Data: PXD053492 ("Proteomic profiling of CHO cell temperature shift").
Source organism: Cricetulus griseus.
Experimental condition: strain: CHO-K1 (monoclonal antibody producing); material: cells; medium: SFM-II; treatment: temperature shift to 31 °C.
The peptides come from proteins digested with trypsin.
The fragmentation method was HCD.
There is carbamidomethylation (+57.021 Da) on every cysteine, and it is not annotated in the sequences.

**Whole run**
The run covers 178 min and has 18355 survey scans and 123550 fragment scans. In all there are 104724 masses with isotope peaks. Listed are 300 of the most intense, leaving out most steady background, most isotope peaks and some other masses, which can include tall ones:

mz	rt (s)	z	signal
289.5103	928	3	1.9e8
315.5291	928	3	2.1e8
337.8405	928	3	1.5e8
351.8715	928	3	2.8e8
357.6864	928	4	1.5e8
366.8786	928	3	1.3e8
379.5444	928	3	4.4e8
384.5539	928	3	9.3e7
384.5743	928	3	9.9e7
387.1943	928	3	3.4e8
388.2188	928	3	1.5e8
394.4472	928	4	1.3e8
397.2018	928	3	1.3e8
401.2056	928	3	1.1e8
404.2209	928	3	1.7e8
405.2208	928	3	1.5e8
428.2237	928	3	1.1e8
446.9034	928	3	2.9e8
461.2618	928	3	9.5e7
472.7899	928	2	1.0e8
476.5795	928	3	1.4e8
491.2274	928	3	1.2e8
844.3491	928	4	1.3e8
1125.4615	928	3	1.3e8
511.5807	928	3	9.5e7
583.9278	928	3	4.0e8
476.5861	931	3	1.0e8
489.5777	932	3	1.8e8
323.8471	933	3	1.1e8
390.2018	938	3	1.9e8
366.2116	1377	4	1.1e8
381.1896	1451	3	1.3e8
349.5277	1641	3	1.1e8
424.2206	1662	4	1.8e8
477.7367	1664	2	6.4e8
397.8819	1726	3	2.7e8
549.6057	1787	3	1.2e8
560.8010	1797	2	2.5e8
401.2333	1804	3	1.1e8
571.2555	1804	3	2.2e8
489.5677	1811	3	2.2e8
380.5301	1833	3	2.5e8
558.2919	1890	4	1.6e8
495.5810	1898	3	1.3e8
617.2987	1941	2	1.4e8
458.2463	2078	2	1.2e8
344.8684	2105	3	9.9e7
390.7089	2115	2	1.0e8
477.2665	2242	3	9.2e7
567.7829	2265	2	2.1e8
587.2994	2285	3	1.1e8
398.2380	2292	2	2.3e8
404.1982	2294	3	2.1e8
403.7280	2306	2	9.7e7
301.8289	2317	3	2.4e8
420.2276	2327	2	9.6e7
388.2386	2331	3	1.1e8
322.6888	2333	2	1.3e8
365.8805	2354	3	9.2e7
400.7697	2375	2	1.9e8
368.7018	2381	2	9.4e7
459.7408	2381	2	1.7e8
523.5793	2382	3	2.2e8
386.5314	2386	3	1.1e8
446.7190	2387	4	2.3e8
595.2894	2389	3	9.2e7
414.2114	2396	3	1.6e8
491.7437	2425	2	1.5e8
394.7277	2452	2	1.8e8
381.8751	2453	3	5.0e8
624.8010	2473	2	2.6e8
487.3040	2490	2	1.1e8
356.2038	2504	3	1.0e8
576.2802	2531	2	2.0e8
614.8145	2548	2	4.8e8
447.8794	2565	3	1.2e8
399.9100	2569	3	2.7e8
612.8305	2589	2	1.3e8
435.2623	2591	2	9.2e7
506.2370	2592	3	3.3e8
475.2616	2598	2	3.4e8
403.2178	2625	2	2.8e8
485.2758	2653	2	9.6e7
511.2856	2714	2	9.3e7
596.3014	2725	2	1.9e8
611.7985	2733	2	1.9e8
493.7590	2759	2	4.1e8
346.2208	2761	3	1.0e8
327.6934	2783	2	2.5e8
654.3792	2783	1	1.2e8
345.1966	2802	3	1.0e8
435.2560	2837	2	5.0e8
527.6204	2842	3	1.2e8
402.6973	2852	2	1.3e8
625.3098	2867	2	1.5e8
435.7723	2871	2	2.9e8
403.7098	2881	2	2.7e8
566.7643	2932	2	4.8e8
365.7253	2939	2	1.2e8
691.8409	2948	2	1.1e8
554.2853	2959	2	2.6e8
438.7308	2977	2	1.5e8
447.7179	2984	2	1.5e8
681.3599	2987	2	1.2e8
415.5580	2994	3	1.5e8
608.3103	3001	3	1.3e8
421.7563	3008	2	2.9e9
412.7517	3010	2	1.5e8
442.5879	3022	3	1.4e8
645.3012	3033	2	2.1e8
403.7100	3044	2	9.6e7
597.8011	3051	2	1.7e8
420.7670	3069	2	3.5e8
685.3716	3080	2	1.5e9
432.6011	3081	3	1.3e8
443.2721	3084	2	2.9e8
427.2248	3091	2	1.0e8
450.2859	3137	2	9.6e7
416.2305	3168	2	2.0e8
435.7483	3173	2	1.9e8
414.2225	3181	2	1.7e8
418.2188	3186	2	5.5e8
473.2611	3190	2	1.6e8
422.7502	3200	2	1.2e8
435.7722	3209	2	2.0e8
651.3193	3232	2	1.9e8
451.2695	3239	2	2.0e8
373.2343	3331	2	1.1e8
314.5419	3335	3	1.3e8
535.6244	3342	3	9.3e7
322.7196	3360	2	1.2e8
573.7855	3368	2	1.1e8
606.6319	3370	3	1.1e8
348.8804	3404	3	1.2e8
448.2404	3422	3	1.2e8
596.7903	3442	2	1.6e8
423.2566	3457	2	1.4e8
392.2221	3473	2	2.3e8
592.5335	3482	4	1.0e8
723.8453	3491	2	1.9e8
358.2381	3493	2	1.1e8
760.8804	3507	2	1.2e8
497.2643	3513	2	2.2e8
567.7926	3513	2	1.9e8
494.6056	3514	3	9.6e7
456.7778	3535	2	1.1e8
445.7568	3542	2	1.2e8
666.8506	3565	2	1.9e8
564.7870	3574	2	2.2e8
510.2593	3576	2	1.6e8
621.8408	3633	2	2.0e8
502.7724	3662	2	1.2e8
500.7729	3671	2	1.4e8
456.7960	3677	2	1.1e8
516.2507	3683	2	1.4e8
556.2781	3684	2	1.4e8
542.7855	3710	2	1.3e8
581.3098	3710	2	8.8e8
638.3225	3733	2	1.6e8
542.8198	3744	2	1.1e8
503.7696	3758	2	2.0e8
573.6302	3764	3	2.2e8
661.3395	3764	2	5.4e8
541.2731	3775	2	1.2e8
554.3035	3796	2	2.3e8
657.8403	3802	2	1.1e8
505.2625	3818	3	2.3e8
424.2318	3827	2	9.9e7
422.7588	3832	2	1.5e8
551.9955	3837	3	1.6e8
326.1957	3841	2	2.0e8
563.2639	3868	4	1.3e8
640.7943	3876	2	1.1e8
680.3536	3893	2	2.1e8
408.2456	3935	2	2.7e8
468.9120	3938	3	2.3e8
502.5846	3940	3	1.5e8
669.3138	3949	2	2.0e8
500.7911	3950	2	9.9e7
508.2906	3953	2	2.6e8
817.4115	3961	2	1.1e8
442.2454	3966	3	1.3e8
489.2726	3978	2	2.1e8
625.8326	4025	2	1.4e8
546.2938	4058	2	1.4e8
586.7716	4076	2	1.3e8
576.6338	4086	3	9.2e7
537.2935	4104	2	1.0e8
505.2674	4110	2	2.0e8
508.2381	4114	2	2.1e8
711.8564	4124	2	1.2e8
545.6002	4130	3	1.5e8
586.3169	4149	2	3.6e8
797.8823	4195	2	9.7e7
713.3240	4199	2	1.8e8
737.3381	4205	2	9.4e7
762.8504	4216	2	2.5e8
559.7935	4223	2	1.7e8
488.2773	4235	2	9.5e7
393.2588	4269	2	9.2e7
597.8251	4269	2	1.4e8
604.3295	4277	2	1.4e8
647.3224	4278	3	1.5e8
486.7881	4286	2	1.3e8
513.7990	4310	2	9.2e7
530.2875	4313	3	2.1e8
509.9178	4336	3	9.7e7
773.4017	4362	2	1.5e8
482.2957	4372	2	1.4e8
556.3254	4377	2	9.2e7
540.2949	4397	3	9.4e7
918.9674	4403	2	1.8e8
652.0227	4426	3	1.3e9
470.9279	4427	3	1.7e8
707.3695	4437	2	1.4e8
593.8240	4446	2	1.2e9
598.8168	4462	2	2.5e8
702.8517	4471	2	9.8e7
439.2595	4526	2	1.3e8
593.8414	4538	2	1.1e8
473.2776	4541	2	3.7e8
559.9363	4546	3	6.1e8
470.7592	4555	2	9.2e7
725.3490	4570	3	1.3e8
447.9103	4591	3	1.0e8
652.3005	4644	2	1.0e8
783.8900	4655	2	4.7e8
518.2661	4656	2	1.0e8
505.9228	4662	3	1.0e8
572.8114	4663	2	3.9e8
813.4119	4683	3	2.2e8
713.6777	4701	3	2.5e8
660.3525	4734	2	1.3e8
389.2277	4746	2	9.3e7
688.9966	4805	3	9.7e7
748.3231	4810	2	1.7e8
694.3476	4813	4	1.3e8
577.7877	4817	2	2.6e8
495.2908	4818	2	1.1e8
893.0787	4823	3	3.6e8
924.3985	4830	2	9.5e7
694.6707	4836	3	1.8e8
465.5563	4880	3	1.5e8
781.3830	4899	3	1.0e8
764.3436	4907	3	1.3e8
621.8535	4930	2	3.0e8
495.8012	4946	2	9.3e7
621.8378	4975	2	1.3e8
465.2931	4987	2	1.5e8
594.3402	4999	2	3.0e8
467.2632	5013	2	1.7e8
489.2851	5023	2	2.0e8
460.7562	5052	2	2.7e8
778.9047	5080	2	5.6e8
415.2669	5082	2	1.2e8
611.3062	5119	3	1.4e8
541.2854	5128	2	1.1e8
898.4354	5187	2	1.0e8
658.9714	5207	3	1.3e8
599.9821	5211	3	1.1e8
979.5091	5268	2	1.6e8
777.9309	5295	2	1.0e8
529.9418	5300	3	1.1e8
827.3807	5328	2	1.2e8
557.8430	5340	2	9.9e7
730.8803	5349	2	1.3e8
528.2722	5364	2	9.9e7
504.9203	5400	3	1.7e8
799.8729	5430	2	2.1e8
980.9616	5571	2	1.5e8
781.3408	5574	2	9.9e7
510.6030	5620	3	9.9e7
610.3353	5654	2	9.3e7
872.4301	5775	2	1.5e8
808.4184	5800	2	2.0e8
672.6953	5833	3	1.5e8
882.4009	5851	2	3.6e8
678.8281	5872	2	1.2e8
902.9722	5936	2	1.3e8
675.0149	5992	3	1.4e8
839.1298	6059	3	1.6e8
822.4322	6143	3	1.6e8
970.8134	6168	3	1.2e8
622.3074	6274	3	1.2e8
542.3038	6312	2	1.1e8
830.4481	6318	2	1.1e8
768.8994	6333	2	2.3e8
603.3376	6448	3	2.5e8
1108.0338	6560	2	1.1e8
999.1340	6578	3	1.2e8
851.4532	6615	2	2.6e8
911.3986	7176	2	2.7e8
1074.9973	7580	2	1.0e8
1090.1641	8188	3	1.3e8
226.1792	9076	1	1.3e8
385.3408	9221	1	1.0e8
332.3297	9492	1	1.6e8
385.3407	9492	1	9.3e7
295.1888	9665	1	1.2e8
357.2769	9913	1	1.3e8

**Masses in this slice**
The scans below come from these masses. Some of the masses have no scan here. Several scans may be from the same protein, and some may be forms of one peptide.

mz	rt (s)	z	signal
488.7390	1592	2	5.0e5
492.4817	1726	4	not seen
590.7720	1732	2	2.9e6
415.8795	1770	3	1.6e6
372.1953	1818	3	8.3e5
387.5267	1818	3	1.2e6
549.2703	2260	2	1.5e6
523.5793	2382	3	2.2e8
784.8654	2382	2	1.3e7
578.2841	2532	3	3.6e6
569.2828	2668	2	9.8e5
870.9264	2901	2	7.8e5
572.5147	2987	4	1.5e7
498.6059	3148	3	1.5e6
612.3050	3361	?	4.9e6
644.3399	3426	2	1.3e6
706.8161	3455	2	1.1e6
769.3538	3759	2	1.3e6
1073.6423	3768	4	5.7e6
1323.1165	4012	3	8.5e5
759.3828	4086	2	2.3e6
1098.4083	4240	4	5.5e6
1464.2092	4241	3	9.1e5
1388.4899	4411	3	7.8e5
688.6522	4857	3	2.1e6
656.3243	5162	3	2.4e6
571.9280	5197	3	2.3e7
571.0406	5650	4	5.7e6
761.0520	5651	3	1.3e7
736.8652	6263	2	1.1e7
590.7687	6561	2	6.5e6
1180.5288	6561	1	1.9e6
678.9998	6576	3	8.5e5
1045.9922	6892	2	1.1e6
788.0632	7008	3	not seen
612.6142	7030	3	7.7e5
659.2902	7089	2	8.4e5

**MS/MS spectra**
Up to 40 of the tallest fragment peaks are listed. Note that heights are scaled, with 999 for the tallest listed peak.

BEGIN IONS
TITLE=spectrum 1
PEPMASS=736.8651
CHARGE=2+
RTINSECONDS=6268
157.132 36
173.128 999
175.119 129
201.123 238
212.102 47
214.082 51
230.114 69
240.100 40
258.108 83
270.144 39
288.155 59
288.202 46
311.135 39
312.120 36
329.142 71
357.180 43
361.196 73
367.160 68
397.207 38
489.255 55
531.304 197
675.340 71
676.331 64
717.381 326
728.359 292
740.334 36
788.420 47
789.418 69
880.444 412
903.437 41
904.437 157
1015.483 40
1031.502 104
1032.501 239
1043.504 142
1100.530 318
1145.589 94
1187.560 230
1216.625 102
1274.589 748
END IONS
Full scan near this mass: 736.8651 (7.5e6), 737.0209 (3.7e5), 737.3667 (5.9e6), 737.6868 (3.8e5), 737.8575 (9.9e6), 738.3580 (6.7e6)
Best match: QEAIQDLWQWR
Confidence: confident, 99%
Peak annotations:
  175.119 y1
  230.114 a2
  240.100 b2-H2O
  258.108 b2
  311.135 b3-H2O
  312.120 b3-NH3
  329.142 b3
  361.196 y2
  489.255 y3
  675.340 y4
  728.359 precursor-NH3(2+)
  788.420 y5
  903.437 y6
  1031.502 y7

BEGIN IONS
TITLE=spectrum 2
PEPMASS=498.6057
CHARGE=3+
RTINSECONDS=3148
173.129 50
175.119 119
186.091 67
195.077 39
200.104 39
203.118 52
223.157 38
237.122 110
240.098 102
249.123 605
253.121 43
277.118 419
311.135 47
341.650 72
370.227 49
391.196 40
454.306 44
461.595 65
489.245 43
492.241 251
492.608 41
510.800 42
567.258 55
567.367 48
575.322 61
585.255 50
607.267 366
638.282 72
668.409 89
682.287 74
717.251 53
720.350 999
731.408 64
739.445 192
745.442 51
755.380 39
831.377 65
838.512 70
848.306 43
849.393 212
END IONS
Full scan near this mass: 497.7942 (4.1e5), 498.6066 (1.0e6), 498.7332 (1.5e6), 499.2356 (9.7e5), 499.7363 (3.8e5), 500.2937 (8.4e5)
Best match: QQAQEAVATHLGLK
Confidence: fairly confident, 90%
Peak annotations:
  240.098 b2-NH3
  311.135 b3-NH3
  370.227 y7(2+)
  492.608 precursor-H2O(3+)
  510.800 y10-H2O(2+)
  567.258 b5-H2O
  567.367 y5
  575.322 y11-NH3(2+)
  585.255 b5
  638.282 b6-H2O
  668.409 y6
  739.445 y7
  755.380 b7
  838.512 y8
Likely interfering peptide: FELDTSER (2+), giving y1 175.119, b2 277.118, y3 391.196, y4 492.241, y5 607.267, y6 720.350, y7 849.393

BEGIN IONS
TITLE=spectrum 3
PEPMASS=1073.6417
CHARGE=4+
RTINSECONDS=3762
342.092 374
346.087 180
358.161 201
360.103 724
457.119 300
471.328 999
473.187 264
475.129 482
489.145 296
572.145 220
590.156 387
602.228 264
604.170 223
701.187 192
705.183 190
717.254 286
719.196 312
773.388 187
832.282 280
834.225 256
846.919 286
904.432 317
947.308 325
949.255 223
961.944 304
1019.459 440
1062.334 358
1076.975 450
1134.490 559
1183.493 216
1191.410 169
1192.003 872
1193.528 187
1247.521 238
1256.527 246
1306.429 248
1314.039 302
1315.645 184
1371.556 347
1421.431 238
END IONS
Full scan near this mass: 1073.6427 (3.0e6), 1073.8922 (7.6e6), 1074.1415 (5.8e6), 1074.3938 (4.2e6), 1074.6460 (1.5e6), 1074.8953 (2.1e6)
Best match: IDEDEDDDDEDDEDDEDDDDDDFDDEETEEKVPVKK
Confidence: confident, 99%
Peak annotations:
  342.092 int(DED-H2O)
  346.087 int(DDD)
  358.161 b3
  360.103 int(DED)
  471.328 y4
  473.187 b4
  475.129 int(DEDD)
  489.145 int(DEDE)
  602.228 b5
  717.254 b6
  773.388 y13(2+)
  832.282 b7
  846.919 y14(2+)
  904.432 y15(2+)
  947.308 b8
  961.944 y16(2+)
  1019.459 y17(2+)
  1062.334 b9
  1076.975 y18(2+)
  1134.490 y19(2+)
  1183.493 y20-NH3(2+)
  1192.003 y20(2+)
  1247.521 y21-H2O(2+)
  1256.527 y21(2+)
  1314.039 y22(2+)
  1371.556 y23(2+)
  1421.431 b12

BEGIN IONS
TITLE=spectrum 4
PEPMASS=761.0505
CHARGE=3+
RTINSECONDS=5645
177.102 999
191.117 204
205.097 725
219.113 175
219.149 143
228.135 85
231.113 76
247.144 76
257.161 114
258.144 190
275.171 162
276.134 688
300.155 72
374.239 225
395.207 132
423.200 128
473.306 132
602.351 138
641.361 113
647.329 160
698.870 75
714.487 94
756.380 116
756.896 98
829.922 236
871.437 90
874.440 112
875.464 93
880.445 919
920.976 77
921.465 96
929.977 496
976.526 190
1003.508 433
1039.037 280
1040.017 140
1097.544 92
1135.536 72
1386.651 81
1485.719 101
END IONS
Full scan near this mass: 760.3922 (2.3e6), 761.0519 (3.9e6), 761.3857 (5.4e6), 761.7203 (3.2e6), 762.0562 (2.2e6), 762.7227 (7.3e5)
Best match: GFAFVTFDDHDTVDKIVVQK
Confidence: confident, 99%
Peak annotations:
  177.102 a2
  191.117 int(FA-CO)
  205.097 b2
  219.113 int(FA)
  219.149 int(FV-CO)
  228.135 int(VQ)
  247.144 int(FV)
  257.161 y2-H2O
  258.144 y2-NH3
  275.171 y2
  276.134 b3
  374.239 y3
  395.207 a4
  423.200 b4
  473.306 y4
  641.361 y11(2+)
  698.870 y12(2+)
  714.487 y6
  756.380 y13(2+)
  829.922 y14(2+)
  871.437 y15-H2O(2+)
  880.445 y15(2+)
  920.976 y16-H2O(2+)
  921.465 y16-NH3(2+)
  929.977 y16(2+)
  1003.508 y17(2+)
  1039.037 y18(2+)

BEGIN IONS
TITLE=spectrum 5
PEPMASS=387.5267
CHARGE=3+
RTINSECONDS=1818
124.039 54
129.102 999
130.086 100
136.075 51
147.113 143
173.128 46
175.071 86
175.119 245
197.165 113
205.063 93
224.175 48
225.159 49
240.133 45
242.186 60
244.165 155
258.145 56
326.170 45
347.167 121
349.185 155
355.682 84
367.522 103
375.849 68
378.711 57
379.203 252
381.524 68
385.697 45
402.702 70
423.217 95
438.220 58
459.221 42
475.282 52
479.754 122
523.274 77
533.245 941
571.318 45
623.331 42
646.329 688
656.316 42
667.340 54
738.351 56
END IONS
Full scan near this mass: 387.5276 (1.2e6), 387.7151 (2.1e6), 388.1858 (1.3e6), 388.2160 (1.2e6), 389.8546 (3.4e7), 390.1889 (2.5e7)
Best match: DSLREHFEK
Confidence: fairly confident, 90%
Peak annotations:
  129.102 y1-H2O
  130.086 y1-NH3
  147.113 y1
  175.071 a2
  258.145 y2-H2O
  349.185 y8(3+)
  381.524 precursor-H2O(3+)
  423.217 y3
  479.754 y7(2+)
  523.274 y8(2+)
  738.351 b6

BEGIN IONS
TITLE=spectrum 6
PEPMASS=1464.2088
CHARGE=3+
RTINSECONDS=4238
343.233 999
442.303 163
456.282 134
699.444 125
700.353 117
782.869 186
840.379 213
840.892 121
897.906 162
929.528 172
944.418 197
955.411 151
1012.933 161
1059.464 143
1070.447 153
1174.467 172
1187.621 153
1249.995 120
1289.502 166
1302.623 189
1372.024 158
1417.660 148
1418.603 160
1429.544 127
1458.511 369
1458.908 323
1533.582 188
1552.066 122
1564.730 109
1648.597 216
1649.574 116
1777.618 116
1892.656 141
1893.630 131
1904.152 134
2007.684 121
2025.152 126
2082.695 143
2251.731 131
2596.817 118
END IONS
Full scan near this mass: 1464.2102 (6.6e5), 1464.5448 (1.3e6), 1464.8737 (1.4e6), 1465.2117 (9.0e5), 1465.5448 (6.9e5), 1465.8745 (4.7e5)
Best match: VKIDEDEDDDDEDDEDDEDDDDDDFDDEETEEKVPVK
Confidence: confident, 99%
Peak annotations:
  343.233 y3
  442.303 y4
  456.282 b4
  699.444 y6
  700.353 b6
  782.869 y13(2+)
  840.379 y14(2+)
  897.906 y15(2+)
  929.528 y8
  944.418 b8
  955.411 y16(2+)
  1012.933 y17(2+)
  1059.464 b9
  1070.447 y18(2+)
  1174.467 b10
  1187.621 y10
  1249.995 y21(2+)
  1289.502 b11
  1302.623 y11
  1372.024 y23(2+)
  1417.660 y12
  1429.544 y24(2+)
  1458.511 precursor-NH3(3+)
  1533.582 b13
  1564.730 y13
  1648.597 b14
  1777.618 b15
  1892.656 b16
  2007.684 b17
  2251.731 b19
  2596.817 b22

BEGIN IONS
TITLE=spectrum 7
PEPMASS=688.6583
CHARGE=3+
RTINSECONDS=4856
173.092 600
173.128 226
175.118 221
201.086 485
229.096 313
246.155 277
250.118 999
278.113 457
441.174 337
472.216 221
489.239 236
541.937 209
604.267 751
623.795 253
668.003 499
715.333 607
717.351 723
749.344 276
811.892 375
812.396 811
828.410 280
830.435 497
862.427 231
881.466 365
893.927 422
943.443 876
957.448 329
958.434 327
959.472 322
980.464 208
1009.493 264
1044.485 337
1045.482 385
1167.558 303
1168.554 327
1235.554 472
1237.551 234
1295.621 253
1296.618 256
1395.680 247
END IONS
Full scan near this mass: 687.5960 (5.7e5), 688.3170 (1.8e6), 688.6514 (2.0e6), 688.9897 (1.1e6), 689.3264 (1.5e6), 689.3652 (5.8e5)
Best match: none found
Seems to contain ions of: RAEDGSVIDYELIDQDAR (3+), giving y1 175.118, y2 246.155, b4 472.216, y4 489.239, y5 604.267, b7 715.333, y6 717.351, y7 830.435, b9 943.443, b11 1235.554

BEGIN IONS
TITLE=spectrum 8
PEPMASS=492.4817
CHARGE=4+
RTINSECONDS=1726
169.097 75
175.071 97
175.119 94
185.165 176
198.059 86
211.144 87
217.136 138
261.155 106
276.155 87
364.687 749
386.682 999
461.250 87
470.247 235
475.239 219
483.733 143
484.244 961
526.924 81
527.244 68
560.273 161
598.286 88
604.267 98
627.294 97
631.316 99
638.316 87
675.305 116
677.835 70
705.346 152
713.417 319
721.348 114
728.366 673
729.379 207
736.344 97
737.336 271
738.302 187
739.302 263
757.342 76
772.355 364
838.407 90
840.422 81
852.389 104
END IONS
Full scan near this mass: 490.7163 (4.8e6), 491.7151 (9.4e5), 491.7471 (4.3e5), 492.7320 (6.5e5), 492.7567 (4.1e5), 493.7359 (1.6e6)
Best match: SSDVHSSGSSDAHPLLENK
Confidence: fairly confident, 90%
Peak annotations:
  175.071 b2
  261.155 y2
  526.924 y15(3+)
  598.286 y17(3+)
  627.294 y18(3+)
  677.835 y13(2+)
  713.417 y6
  721.348 y14(2+)
  739.302 b8-H2O

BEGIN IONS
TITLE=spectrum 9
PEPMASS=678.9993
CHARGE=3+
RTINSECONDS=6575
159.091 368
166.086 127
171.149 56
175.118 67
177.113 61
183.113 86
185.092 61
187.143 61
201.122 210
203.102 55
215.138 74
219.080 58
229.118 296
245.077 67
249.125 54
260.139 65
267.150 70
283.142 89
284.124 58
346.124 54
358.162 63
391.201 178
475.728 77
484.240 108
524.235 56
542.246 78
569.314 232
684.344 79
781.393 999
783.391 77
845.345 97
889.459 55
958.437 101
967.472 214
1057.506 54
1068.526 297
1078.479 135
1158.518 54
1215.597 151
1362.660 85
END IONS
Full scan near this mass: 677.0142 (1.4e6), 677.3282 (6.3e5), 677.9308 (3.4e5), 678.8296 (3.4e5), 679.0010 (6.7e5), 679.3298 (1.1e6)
Best match: LDETTLFFTWPDGHVTR
Confidence: confident, 99%
Peak annotations:
  159.091 immonium W
  175.118 y1
  185.092 int(TT-H2O)
  187.143 int(TL-CO)
  201.122 a2
  203.102 int(TT)
  215.138 int(TL)
  229.118 b2
  245.077 int(DE)
  249.125 int(FT)
  346.124 int(DET)
  358.162 b3
  391.201 y7(2+)
  475.728 y8-NH3(2+)
  484.240 y8(2+)
  542.246 b5-H2O
  569.314 y5
  684.344 y6
  781.393 y7
  967.472 b8
  1068.526 b9
  1215.597 y10
  1362.660 y11

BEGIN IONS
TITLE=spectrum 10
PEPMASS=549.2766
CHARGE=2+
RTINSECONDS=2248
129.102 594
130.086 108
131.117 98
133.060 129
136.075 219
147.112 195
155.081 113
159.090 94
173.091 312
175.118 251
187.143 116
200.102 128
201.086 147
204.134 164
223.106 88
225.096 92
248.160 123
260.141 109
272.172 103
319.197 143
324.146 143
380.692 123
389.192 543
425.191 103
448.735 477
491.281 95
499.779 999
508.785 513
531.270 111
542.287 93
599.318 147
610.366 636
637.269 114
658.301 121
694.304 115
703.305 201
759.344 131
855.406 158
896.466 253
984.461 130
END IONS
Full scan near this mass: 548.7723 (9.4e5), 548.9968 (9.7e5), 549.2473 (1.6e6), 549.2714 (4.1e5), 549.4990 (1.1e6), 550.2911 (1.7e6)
Best match: IGSMSSVTSTK
Confidence: fairly confident, 85%
Peak annotations:
  129.102 y1-H2O
  130.086 y1-NH3
  147.112 y1
  248.160 y2
  389.192 b4
  984.461 y10

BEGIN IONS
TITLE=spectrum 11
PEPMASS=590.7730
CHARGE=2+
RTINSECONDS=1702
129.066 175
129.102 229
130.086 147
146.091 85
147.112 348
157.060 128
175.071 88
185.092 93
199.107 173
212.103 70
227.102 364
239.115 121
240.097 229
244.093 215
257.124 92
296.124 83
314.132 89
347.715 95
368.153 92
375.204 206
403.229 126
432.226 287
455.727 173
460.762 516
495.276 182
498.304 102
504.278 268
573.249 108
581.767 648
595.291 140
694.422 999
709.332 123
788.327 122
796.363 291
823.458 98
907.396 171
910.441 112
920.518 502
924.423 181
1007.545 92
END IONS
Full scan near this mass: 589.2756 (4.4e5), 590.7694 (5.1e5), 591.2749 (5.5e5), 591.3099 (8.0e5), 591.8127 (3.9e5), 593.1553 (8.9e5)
Best match: QQQSNYGPMK
Confidence: confident, 99%
Peak annotations:
  129.102 y1-H2O
  130.086 y1-NH3
  147.112 y1
  239.115 b2-H2O
  240.097 b2-NH3
  257.124 b2
  368.153 b3-NH3
  375.204 y3
  432.226 y4
  581.767 precursor-H2O(2+)
  595.291 y5
  709.332 y6
  788.327 b7-H2O
  796.363 y7
  907.396 y8-NH3
  924.423 y8

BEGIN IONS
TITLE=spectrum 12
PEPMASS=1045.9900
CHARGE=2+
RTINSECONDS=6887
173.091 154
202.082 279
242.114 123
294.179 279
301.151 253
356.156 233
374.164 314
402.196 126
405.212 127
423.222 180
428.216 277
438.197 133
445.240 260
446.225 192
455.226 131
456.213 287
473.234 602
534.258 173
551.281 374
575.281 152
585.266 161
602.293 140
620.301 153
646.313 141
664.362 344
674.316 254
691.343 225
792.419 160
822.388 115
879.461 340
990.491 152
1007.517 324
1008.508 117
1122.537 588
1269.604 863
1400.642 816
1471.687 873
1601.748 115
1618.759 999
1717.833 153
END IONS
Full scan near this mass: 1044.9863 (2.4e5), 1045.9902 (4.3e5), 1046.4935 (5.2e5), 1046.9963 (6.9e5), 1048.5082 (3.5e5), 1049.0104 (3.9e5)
Best match: ATSNVFAMFDQSQIQEFK
Confidence: confident, 99%
Peak annotations:
  173.091 b2
  202.082 int(SN)
  242.114 b3-H2O
  294.179 y2
  301.151 int(SNV)
  356.156 b4-H2O
  374.164 b4
  402.196 int(TSNV)
  405.212 y3-H2O
  423.222 y3
  445.240 a5
  455.226 b5-H2O
  456.213 b5-NH3
  473.234 b5
  534.258 y4-NH3
  551.281 y4
  602.293 b6-H2O
  620.301 b6
  664.362 y5
  674.316 b7-NH3
  691.343 b7
  792.419 y6
  822.388 b8
  879.461 y7
  990.491 y8-NH3
  1007.517 y8
  1122.537 y9
  1269.604 y10
  1400.642 y11
  1471.687 y12
  1601.748 y13-NH3
  1618.759 y13
  1717.833 y14

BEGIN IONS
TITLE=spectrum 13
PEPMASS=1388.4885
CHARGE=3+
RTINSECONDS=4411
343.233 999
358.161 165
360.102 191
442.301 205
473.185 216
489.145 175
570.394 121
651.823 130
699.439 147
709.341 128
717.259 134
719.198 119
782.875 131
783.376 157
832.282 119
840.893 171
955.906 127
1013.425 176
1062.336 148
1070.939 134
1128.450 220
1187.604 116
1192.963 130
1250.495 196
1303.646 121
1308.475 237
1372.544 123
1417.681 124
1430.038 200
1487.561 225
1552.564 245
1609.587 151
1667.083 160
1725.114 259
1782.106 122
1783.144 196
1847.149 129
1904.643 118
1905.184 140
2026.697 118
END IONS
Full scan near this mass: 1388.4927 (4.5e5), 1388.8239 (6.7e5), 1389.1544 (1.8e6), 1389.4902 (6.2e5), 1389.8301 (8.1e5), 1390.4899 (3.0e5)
Compared with scan 3, this peptide measures about 128.09 Da lighter. Shared peaks include that scan's b3, b4, b6, b7 and b9. Shifted by that mass, divided by the ion's charge: that scan's y4 to 343.233 (y3 here), y13(2+) to 709.341 (y12(2+) here), y14(2+) to 782.875 (y13(2+) here).
Best match: IDEDEDDDDEDDEDDEDDDDDDFDDEETEEKVPVK
Confidence: fairly confident, 90%
Peak annotations:
  343.233 y3
  358.161 b3
  360.102 int(DED)
  442.301 y4
  473.185 b4
  489.145 int(DEDE)
  570.394 y5
  651.823 y11(2+)
  699.439 y6
  709.341 y12(2+)
  717.259 b6
  782.875 y13(2+)
  783.376 y13(2+)+i
  832.282 b7
  1062.336 b9
  1187.604 y10
  1417.681 y12

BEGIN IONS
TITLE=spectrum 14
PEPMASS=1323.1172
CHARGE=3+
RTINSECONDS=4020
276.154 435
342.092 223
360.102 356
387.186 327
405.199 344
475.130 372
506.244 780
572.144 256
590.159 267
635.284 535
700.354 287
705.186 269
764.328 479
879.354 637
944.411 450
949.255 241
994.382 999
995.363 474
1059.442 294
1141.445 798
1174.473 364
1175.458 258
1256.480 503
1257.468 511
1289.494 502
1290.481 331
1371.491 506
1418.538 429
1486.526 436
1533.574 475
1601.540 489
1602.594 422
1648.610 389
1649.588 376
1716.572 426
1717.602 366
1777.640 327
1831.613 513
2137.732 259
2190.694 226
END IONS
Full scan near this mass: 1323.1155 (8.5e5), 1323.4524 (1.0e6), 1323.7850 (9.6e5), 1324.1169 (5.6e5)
Relative to scan 6, the neutral mass is about 423.27 Da lighter. The peaks in common include that scan's b6, b8, b9, b10, b11, b13, b14 and b15. Shifted by that mass: that scan's y8 to 506.244 (y4 here), y10 to 764.328 (y6 here), y11 to 879.354 (y7 here), y12 to 994.382 (y8 here), y13 to 1141.445 (y9 here).
Best match: VKIDEDEDDDDEDDEDDEDDDDDDFDDEETEEK
Confidence: confident, 99%
Peak annotations:
  276.154 y2
  342.092 int(DED-H2O)
  360.102 int(DED)
  387.186 y3-H2O
  405.199 y3
  475.130 int(DEDD)
  506.244 y4
  635.284 y5
  700.354 b6
  764.328 y6
  879.354 y7
  944.411 b8
  994.382 y8
  1059.442 b9
  1141.445 y9
  1174.473 b10
  1256.480 y10
  1289.494 b11
  1371.491 y11
  1418.538 b12
  1486.526 y12
  1533.574 b13
  1601.540 y13
  1648.610 b14
  1716.572 y14
  1777.640 b15
  1831.613 y15
  2190.694 y18

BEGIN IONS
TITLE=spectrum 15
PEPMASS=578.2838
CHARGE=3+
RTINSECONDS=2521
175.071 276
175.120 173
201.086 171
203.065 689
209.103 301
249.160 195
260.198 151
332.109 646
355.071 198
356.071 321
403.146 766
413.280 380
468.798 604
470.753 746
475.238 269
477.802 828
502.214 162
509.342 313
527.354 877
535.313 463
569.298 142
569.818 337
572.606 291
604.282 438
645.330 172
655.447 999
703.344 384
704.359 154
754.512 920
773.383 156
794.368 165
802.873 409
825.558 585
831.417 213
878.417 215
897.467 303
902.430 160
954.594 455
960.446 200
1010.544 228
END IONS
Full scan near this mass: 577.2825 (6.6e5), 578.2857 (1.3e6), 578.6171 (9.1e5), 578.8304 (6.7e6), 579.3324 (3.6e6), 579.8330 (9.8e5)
Best match: KPGQSFQEQVEHYR
Confidence: confident, 99%
Peak annotations:
  175.120 y1
  475.238 y3
  572.606 precursor-NH3(3+)
  604.282 y4
  645.330 b6
  703.344 y5
  773.383 b7
  794.368 y13-NH3(2+)
  802.873 y13(2+)
  831.417 y6
  902.430 b8
  960.446 y7
Likely interfering peptide: SDEAVKPLGIK (2+), giving b2 203.065, y2 260.198, b3 332.109, b4 403.146, b5 502.214, y5 527.354, y6 655.447, y7 754.512, b9 897.467, y9 954.594, b10 1010.544

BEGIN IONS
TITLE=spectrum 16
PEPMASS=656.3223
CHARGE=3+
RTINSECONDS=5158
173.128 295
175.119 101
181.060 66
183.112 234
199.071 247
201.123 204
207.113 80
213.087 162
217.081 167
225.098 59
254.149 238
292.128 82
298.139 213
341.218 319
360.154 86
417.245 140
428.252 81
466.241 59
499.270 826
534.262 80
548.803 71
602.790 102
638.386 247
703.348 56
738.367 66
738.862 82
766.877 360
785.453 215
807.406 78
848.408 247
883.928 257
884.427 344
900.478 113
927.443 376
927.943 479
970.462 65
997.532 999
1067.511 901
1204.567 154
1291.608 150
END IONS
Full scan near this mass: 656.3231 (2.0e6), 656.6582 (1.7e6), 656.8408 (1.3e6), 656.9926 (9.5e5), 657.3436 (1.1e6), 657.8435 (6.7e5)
Best match: ISAYGALSHPYFQDLER
Confidence: confident, 99%
Peak annotations:
  173.128 a2
  175.119 y1
  183.112 b2-H2O
  201.123 b2
  225.098 int(SH)
  254.149 b3-H2O
  292.128 int(AYG)
  417.245 y3
  534.262 y8(2+)
  602.790 y9(2+)
  738.367 y12(2+)
  738.862 y12(2+)+i
  766.877 y13(2+)
  807.406 y6
  848.408 y14(2+)
  883.928 y15(2+)
  884.427 y15(2+)+i
  927.443 y16(2+)
  927.943 y16(2+)+i
  970.462 y7
  1067.511 y8
  1204.567 y9
  1291.608 y10
Likely interfering peptide: ESVPDFPLSPPK (2+), giving b2 217.081, y3 341.218, y4 428.252, y6 638.386, y7 785.453, y8 900.478, y9 997.532

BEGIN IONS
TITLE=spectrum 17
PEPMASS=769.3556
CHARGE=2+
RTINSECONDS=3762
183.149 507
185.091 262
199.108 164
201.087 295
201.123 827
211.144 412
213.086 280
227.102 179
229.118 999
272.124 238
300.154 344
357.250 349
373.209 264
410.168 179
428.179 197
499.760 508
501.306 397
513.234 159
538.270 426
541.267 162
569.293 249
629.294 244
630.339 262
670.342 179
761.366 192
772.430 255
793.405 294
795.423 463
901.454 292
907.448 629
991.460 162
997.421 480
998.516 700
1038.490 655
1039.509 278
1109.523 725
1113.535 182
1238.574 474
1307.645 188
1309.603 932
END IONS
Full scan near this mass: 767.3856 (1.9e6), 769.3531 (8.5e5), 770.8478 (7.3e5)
Best match: VEAEAMNYEGSPIK
Confidence: fairly confident, 90%
Peak annotations:
  183.149 int(PI-CO)
  185.091 int(SP)
  201.087 int(EA)
  201.123 a2
  211.144 int(PI)
  229.118 b2
  272.124 int(AEA)
  300.154 b3
  357.250 y3
  501.306 y5
  630.339 y6
  793.405 y7
  907.448 y8
  1038.490 y9
  1109.523 y10
  1238.574 y11
  1309.603 y12

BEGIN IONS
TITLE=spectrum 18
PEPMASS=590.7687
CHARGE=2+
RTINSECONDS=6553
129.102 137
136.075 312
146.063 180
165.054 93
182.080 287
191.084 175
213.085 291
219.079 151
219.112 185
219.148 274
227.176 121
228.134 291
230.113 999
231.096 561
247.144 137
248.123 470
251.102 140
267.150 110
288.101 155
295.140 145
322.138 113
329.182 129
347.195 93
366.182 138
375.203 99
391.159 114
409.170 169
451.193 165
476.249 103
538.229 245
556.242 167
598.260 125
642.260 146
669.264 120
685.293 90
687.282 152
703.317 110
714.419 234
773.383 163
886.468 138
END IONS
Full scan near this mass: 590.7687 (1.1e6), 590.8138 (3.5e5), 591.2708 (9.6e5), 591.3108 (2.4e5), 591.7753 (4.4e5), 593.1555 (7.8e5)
Best match: MSSYAFFVQT
Confidence: fairly confident, 85%
Peak annotations:
  136.075 immonium Y
  191.084 a2
  219.079 b2
  219.112 int(AF)
  219.148 int(FV-CO)
  228.134 int(VQ)
  230.113 y2-H2O
  231.096 y2-NH3
  247.144 int(FV)
  248.123 y2
  251.102 int(SY)
  288.101 b3-H2O
  322.138 int(SYA)
  329.182 y3-H2O
  347.195 y3
  366.182 int(AFF)
  375.203 int(FVQ)
  409.170 int(SSYA)
  476.249 y4-H2O
  669.264 b6-H2O
  687.282 b6

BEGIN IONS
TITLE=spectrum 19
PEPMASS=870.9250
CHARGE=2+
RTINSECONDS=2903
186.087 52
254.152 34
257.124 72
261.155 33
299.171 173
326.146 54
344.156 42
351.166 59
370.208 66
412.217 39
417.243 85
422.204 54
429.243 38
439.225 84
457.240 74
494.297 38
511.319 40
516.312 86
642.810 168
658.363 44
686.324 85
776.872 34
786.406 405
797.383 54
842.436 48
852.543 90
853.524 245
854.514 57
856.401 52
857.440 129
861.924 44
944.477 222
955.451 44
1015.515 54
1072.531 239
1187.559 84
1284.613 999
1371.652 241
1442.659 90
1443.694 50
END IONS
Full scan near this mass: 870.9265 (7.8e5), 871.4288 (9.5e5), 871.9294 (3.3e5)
Best match: IGQASPDGASAPSGEQLR
Confidence: confident, 99%
Peak annotations:
  186.087 int(GQ)
  257.124 int(GQA)
  299.171 b3
  344.156 int(GQAS)
  370.208 b4
  429.243 a5
  439.225 b5-H2O
  457.240 b5
  642.810 y13(2+)
  686.324 y14(2+)
  776.872 y16-H2O(2+)
  786.406 y7
  797.383 b9
  857.440 y8
  861.924 precursor-H2O(2+)
  944.477 y9
  955.451 b11
  1015.515 y10
  1072.531 y11
  1187.559 y12
  1284.613 y13
  1371.652 y14

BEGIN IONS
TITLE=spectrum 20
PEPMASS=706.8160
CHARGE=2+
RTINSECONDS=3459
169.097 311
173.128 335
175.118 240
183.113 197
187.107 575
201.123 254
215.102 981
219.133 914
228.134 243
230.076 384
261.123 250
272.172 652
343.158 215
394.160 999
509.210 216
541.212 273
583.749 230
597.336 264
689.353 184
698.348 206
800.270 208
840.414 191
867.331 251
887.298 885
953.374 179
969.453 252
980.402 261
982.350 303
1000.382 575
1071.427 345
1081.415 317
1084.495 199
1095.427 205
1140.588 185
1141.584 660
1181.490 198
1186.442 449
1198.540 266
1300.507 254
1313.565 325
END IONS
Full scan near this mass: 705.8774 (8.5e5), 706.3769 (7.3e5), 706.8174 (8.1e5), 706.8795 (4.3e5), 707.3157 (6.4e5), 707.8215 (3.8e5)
Best match: VDNDENEHQLSL
Confidence: confident, 99%
Peak annotations:
  187.107 a2
  201.123 y2-H2O
  215.102 b2
  219.133 y2
  509.210 int(NEHQ)
  541.212 b9(2+)
  597.336 y5
  840.414 y7
  953.374 b8
  969.453 y8
  1081.415 b9
  1084.495 y9
  1181.490 y10-NH3
  1198.540 y10
  1313.565 y11

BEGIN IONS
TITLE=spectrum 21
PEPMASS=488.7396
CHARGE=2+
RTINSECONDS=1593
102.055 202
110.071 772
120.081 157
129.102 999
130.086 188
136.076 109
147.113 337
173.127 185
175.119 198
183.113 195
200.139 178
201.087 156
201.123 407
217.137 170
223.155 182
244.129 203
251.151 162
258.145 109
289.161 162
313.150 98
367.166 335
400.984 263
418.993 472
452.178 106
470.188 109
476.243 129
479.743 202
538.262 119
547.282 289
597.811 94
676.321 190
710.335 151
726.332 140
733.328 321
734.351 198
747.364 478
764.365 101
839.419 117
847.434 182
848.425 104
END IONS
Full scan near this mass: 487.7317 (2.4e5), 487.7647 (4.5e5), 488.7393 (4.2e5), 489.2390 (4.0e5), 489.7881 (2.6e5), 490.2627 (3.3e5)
Best match: EVAEADSVR isolated at M+1
Confidence: fairly confident, 90%
Peak annotations:
  102.055 a1
  175.119 y1
  201.123 a2
  476.243 y4
  547.282 y5
  676.321 y6
  747.364 y7

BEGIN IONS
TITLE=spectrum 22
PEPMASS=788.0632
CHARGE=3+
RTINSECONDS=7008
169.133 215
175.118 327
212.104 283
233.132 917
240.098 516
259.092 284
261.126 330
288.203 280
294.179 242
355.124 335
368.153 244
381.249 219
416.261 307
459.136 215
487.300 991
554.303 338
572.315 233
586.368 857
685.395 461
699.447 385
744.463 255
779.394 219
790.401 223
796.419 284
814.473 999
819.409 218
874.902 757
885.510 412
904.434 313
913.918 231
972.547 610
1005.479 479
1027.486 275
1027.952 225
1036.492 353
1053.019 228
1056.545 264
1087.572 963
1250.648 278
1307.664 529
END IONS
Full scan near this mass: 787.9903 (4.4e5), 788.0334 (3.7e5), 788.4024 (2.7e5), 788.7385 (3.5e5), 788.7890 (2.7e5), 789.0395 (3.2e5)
Best match: no peptide assigned

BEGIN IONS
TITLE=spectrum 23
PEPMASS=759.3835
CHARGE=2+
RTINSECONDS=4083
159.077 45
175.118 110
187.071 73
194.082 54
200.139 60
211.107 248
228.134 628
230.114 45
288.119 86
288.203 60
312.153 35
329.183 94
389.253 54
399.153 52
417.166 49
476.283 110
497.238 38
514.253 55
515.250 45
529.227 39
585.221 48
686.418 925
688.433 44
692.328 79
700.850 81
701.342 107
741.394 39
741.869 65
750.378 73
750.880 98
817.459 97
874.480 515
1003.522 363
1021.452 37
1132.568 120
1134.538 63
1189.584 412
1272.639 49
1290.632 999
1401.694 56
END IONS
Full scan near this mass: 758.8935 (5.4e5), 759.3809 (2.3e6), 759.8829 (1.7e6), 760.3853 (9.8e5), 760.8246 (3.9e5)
Best match: VQTGEEGMPLSTIR
Confidence: confident, 99%
Peak annotations:
  159.077 int(TG)
  175.118 y1
  187.071 int(GE)
  200.139 a2
  211.107 b2-NH3
  228.134 b2
  230.114 int(QT)
  288.119 int(TGE)
  288.203 y2
  312.153 b3-NH3
  329.183 b3
  389.253 y3
  476.283 y4
  497.238 b5-H2O
  515.250 b5
  686.418 y6
  700.850 y13-H2O(2+)
  701.342 y13-NH3(2+)
  750.378 precursor-H2O(2+)
  750.880 precursor-H2O(2+)+i
  817.459 y7
  874.480 y8
  1003.522 y9
  1132.568 y10
  1189.584 y11
  1290.632 y12

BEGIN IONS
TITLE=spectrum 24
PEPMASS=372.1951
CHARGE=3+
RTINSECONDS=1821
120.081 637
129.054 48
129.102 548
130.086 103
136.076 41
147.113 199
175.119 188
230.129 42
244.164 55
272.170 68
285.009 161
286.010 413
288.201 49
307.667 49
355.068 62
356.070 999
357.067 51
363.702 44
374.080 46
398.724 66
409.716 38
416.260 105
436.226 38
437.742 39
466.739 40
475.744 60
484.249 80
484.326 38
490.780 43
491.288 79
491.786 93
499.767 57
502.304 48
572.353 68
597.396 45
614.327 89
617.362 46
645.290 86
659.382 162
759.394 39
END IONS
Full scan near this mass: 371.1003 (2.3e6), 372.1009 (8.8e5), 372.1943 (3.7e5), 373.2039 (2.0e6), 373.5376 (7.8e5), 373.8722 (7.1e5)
Best match: FNGHSGVQLR
Confidence: confident, 99%
Peak annotations:
  120.081 immonium F
  175.119 y1
  288.201 y2
  398.724 y7(2+)
  416.260 y3
  475.744 y9-NH3(2+)
  572.353 y5
  659.382 y6

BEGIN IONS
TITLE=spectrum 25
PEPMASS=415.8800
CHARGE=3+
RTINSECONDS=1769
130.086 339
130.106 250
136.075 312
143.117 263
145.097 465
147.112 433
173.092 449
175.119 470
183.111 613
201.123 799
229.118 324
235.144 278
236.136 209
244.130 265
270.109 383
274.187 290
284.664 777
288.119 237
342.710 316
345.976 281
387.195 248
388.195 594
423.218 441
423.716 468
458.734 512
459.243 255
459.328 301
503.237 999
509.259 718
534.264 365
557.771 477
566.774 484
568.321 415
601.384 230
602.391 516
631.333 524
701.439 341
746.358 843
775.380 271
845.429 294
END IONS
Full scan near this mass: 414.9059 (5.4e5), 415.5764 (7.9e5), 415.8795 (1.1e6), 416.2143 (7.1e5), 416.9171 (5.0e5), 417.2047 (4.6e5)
Best match: LDTAVDKPCAR
Confidence: confident, 99%
Peak annotations:
  145.097 int(TA-CO)
  173.092 int(TA)
  175.119 y1
  201.123 a2
  229.118 b2
  244.130 int(DK)
  270.109 int(DTA-H2O)
  288.119 int(DTA)
  423.218 y7(2+)
  423.716 y7(2+)+i
  458.734 y8(2+)
  503.237 y4
  509.259 y9(2+)
  557.771 y10-H2O(2+)
  566.774 y10(2+)
  631.333 y5
  746.358 y6
  845.429 y7

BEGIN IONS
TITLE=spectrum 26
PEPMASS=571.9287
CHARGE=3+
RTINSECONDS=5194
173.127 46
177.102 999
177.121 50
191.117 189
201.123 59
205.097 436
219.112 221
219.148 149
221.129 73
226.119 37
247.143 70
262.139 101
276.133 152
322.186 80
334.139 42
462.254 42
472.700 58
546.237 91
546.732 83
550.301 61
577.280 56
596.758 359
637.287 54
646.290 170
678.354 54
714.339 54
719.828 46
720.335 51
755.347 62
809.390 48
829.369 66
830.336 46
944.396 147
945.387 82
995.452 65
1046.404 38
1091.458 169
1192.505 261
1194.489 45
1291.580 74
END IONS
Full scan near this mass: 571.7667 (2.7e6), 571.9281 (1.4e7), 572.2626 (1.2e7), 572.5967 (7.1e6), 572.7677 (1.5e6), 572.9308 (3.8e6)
Relative to scan 4, the neutral mass is about 567.37 Da lighter. The peaks in common include scan 4's b2 and b3. Shifted by that mass, divided by the ion's charge: scan 4's y13(2+) to 472.700 (y8(2+) here), y14(2+) to 546.237 (y9(2+) here), y15(2+) to 596.758 (y10(2+) here), y16(2+) to 646.290 (y11(2+) here), y17(2+) to 719.828 (y12(2+) here).
Best match: GFAFVTFDDHDTVDK
Confidence: confident, 99%
Peak annotations:
  173.127 int(VT-CO)
  177.102 a2
  191.117 int(FA-CO)
  201.123 int(VT)
  205.097 b2
  219.112 int(FA)
  219.148 int(FV-CO)
  247.143 int(FV)
  262.139 y2
  276.133 b3
  462.254 y4
  472.700 y8(2+)
  546.237 y9(2+)
  577.280 y5
  596.758 y10(2+)
  637.287 y11-H2O(2+)
  646.290 y11(2+)
  714.339 y6
  719.828 y12(2+)
  720.335 y12(2+)+i
  755.347 y13(2+)
  829.369 y7
  944.396 y8
  1091.458 y9
  1192.505 y10
  1291.580 y11

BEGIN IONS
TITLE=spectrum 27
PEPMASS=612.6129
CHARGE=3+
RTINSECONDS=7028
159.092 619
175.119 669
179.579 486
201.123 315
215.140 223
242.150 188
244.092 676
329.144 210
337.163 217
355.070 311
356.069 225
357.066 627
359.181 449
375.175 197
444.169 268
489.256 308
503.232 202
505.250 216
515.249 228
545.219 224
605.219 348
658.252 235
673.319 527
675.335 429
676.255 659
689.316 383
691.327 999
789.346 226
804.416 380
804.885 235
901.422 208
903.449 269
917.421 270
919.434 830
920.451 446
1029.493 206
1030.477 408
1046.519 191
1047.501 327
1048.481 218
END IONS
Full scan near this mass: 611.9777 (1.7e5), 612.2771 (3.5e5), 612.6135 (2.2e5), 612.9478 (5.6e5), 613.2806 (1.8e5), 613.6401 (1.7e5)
Best match: MTDQEAIQDLW[+15.9949]QWR
Confidence: tentative, 40%
Competing matches: MTDQEAIQDLWQW[+15.9949]R, doubtful, 30%
Too few site-determining ions to place the modification firmly.
Peak annotations, assuming the first:
  159.092 immonium W
  175.119 y1
  242.150 int(IQ)
  244.092 int(DQ)
  329.144 int(QEA)
  444.169 int(DQEA)
  489.256 y3
  515.249 y7-H2O(2+)
  605.219 b5
  658.252 b6-H2O
  673.319 y4-H2O
  676.255 b6
  691.327 y4
  789.346 b7
  804.416 y5
  901.422 y6-H2O
  917.421 b8
  919.434 y6
  1029.493 y7-H2O
  1030.477 y7-NH3
  1047.501 y7

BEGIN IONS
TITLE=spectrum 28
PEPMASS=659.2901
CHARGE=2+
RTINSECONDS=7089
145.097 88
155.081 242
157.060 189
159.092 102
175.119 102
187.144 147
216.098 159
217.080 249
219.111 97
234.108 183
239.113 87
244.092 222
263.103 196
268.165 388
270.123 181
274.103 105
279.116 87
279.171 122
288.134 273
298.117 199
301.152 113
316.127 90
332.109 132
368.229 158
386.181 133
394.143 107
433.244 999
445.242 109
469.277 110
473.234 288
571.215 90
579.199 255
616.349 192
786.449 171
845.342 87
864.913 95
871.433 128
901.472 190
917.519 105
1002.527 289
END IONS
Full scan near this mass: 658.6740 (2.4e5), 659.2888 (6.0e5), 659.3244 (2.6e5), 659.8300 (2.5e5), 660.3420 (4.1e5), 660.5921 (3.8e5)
Best match: ATSNVFAMFDQS
Confidence: tentative, 60%
Peak annotations:
  145.097 a2
  155.081 b2-H2O
  216.098 y2-H2O
  217.080 y2-NH3
  234.108 y2
  332.109 y3-NH3
  445.242 a5
  473.234 b5
  845.342 y7

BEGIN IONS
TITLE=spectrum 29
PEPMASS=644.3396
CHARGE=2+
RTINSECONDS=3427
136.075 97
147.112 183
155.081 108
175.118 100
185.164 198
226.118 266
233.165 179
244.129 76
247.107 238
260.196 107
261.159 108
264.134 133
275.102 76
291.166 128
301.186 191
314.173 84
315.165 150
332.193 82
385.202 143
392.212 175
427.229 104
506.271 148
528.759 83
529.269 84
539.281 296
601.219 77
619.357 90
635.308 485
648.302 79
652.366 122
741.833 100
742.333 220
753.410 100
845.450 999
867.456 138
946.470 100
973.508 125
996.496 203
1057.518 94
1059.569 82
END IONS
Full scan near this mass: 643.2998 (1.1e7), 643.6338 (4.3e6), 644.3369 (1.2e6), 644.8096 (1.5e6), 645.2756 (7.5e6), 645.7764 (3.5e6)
Best match: ATAAQPELPAYR
Confidence: confident, 99%
Peak annotations:
  136.075 immonium Y
  155.081 b2-H2O
  175.118 y1
  226.118 b3-H2O
  244.129 b3
  315.165 b4
  506.271 y4
  619.357 y5
  845.450 y7
  973.508 y8
Likely interfering peptide: QYENTIFTGSK (2+), giving y1 147.112, y3 291.166, y4 392.212, y5 539.281, y6 652.366, y7 753.410, y8 867.456, y9 996.496

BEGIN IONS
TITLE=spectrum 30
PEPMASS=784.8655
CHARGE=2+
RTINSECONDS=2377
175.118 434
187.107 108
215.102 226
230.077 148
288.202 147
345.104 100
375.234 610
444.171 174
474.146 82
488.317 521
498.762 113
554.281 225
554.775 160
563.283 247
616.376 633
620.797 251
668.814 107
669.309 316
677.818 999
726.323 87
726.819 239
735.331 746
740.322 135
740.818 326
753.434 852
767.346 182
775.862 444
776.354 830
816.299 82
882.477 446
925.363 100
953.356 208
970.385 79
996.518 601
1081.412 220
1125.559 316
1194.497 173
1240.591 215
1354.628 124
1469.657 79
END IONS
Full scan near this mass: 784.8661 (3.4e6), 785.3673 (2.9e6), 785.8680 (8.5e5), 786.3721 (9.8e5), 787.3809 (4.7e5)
Against scan 20, this peptide measures about 156.10 Da heavier. Recurring here: that scan's b2, b8 and b9. Moved by the same mass: that scan's y2 to 375.234 (y3 here), y5 to 753.434 (y6 here), y7 to 996.518 (y8 here), y8 to 1125.559 (y9 here), y9 to 1240.591 (y10 here).
Best match: VDNDENEHQLSLR
Confidence: confident, 99%
Peak annotations:
  175.118 y1
  187.107 a2
  215.102 b2
  230.077 int(DN)
  288.202 y2
  345.104 int(DND)
  375.234 y3
  444.171 b4
  474.146 int(DNDE)
  488.317 y4
  498.762 y8(2+)
  554.281 y9-H2O(2+)
  554.775 y9-NH3(2+)
  563.283 y9(2+)
  616.376 y5
  620.797 y10(2+)
  668.814 y11-H2O(2+)
  669.309 y11-NH3(2+)
  677.818 y11(2+)
  726.323 y12-H2O(2+)
  726.819 y12-NH3(2+)
  735.331 y12(2+)
  753.434 y6
  775.862 precursor-H2O(2+)
  776.354 precursor-NH3(2+)
  816.299 b7
  882.477 y7
  925.363 a8
  953.356 b8
  996.518 y8
  1081.412 b9
  1125.559 y9
  1194.497 b10
  1240.591 y10
  1354.628 y11
  1469.657 y12

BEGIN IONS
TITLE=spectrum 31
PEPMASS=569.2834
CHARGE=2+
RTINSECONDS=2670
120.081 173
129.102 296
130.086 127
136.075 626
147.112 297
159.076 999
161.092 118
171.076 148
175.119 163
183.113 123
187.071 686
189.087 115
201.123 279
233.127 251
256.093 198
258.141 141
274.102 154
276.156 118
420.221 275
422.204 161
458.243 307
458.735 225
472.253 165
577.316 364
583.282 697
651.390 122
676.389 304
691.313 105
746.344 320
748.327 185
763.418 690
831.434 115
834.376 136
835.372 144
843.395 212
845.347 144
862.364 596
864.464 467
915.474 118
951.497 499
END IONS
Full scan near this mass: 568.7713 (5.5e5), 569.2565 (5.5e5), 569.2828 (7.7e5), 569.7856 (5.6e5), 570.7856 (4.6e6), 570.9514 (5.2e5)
Best match: DASTSVSTLEK
Confidence: confident, 99%
Peak annotations:
  129.102 y1-H2O
  130.086 y1-NH3
  147.112 y1
  159.076 a2
  161.092 int(ST-CO)
  171.076 int(ST-H2O)
  187.071 b2
  189.087 int(ST)
  256.093 b3-H2O
  258.141 y2-H2O
  274.102 b3
  276.156 y2
  577.316 y5
  676.389 y6
  763.418 y7
  864.464 y8
  951.497 y9
Likely interfering peptide: RFEEEGNPYYSSAR (3+), giving y1 175.119, y4 420.221, y5 583.282, y6 746.344, b6 748.327, y7 843.395, b7 862.364

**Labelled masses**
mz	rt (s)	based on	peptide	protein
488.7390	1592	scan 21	EVAEADSVR isolated at M+1	-
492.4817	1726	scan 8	SSDVHSSGSSDAHPLLENK	U2surp
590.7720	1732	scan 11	QQQSNYGPMK	Hnrnpa3
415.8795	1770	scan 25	LDTAVDKPCAR	Lama5
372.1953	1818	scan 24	FNGHSGVQLR	Lama5
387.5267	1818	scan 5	DSLREHFEK	Hnrnpa3
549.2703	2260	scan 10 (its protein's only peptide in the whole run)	IGSMSSVTSTK	Itprid2 (rests on one peptide)
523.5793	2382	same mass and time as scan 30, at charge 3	VDNDENEHQLSLR	Nucleophosmin (A0A8C2LDB4)
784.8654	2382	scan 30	VDNDENEHQLSLR	Nucleophosmin (A0A8C2LDB4)
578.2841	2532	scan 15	KPGQSFQEQVEHYR	U2surp
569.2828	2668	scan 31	DASTSVSTLEK	Lama5
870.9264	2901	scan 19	IGQASPDGASAPSGEQLR	Lama5
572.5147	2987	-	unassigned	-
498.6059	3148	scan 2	QQAQEAVATHLGLK	Ppox
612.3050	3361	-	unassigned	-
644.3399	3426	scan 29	ATAAQPELPAYR	Lama5
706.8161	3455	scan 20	VDNDENEHQLSL	Nucleophosmin (A0A8C2LDB4)
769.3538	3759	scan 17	VEAEAMNYEGSPIK	Nucleophosmin (A0A8C2LDB4)
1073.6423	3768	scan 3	IDEDEDDDDEDDEDDEDDDDDDFDDEETEEKVPVKK	Nucleophosmin (A0A8C2LDB4)
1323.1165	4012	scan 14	VKIDEDEDDDDEDDEDDEDDDDDDFDDEETEEK	Nucleophosmin (A0A8C2LDB4)
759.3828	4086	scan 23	VQTGEEGMPLSTIR	Cdk6
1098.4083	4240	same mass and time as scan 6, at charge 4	VKIDEDEDDDDEDDEDDEDDDDDDFDDEETEEKVPVK	Nucleophosmin (A0A8C2LDB4)
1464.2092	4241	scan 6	VKIDEDEDDDDEDDEDDEDDDDDDFDDEETEEKVPVK	Nucleophosmin (A0A8C2LDB4)
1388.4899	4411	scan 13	IDEDEDDDDEDDEDDEDDDDDDFDDEETEEKVPVK	Nucleophosmin (A0A8C2LDB4)
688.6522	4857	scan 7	unassigned	-
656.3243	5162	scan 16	ISAYGALSHPYFQDLER	Cdk6
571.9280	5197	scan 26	GFAFVTFDDHDTVDK	Hnrnpa3
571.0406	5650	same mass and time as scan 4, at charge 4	GFAFVTFDDHDTVDKIVVQK	Hnrnpa3
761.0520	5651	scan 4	GFAFVTFDDHDTVDKIVVQK	Hnrnpa3
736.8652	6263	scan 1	QEAIQDLWQWR	Nucleophosmin (A0A8C2LDB4)
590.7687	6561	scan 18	MSSYAFFVQT	Hmgb1
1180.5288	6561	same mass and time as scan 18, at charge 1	MSSYAFFVQT	Hmgb1
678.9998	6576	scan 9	LDETTLFFTWPDGHVTR	Tmlhe
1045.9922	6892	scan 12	ATSNVFAMFDQSQIQEFK	Myosin regulatory light polypeptide 9 (A0A3L7ICE3)
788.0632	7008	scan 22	unassigned	-
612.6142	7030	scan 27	MTDQEAIQDLW[+15.9949]QWR (only a guess)	Nucleophosmin (A0A8C2LDB4), if the peptide is right
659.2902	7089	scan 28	ATSNVFAMFDQS (uncertain)	Myosin regulatory light polypeptide 9 (A0A3L7ICE3), if the peptide is right

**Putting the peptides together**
- Scans 1, 3, 6, 13, 14, 17, 20 and 30: 8 peptides of Nucleophosmin (LOC100761791, A0A8C2LDB4). These scans cover residues 33-45, 60-73, 156-193 and 279-289 of its 292 residues. Scan 27 may belong here too.
- Scans 4, 5, 11 and 26: 4 peptides of Heterogeneous nuclear ribonucleoprotein A3 (Hnrnpa3, A0A8C2LP26). These scans cover residues 49-57, 168-187 and 339-348 of its 379 residues.
- Scans 8 and 15: 2 peptides of U2 snRNP-associated SURP motif-containing protein (U2surp, A0A061I541). These scans cover residues 18-36 and 822-835 of its 985 residues.
- Scans 16 and 23: 2 peptides of cyclin-dependent kinase (Cdk6, A0A8C2LII0). These scans cover residues 47-60 and 289-305 of its 326 residues.
- Scans 19, 24, 25, 29 and 31: 5 peptides of Laminin subunit alpha-5 (Lama5, G3HGW6). These scans cover residues 2298-2315, 2680-2690, 2741-2750, 2925-2935 and 3648-3659 of its 3735 residues.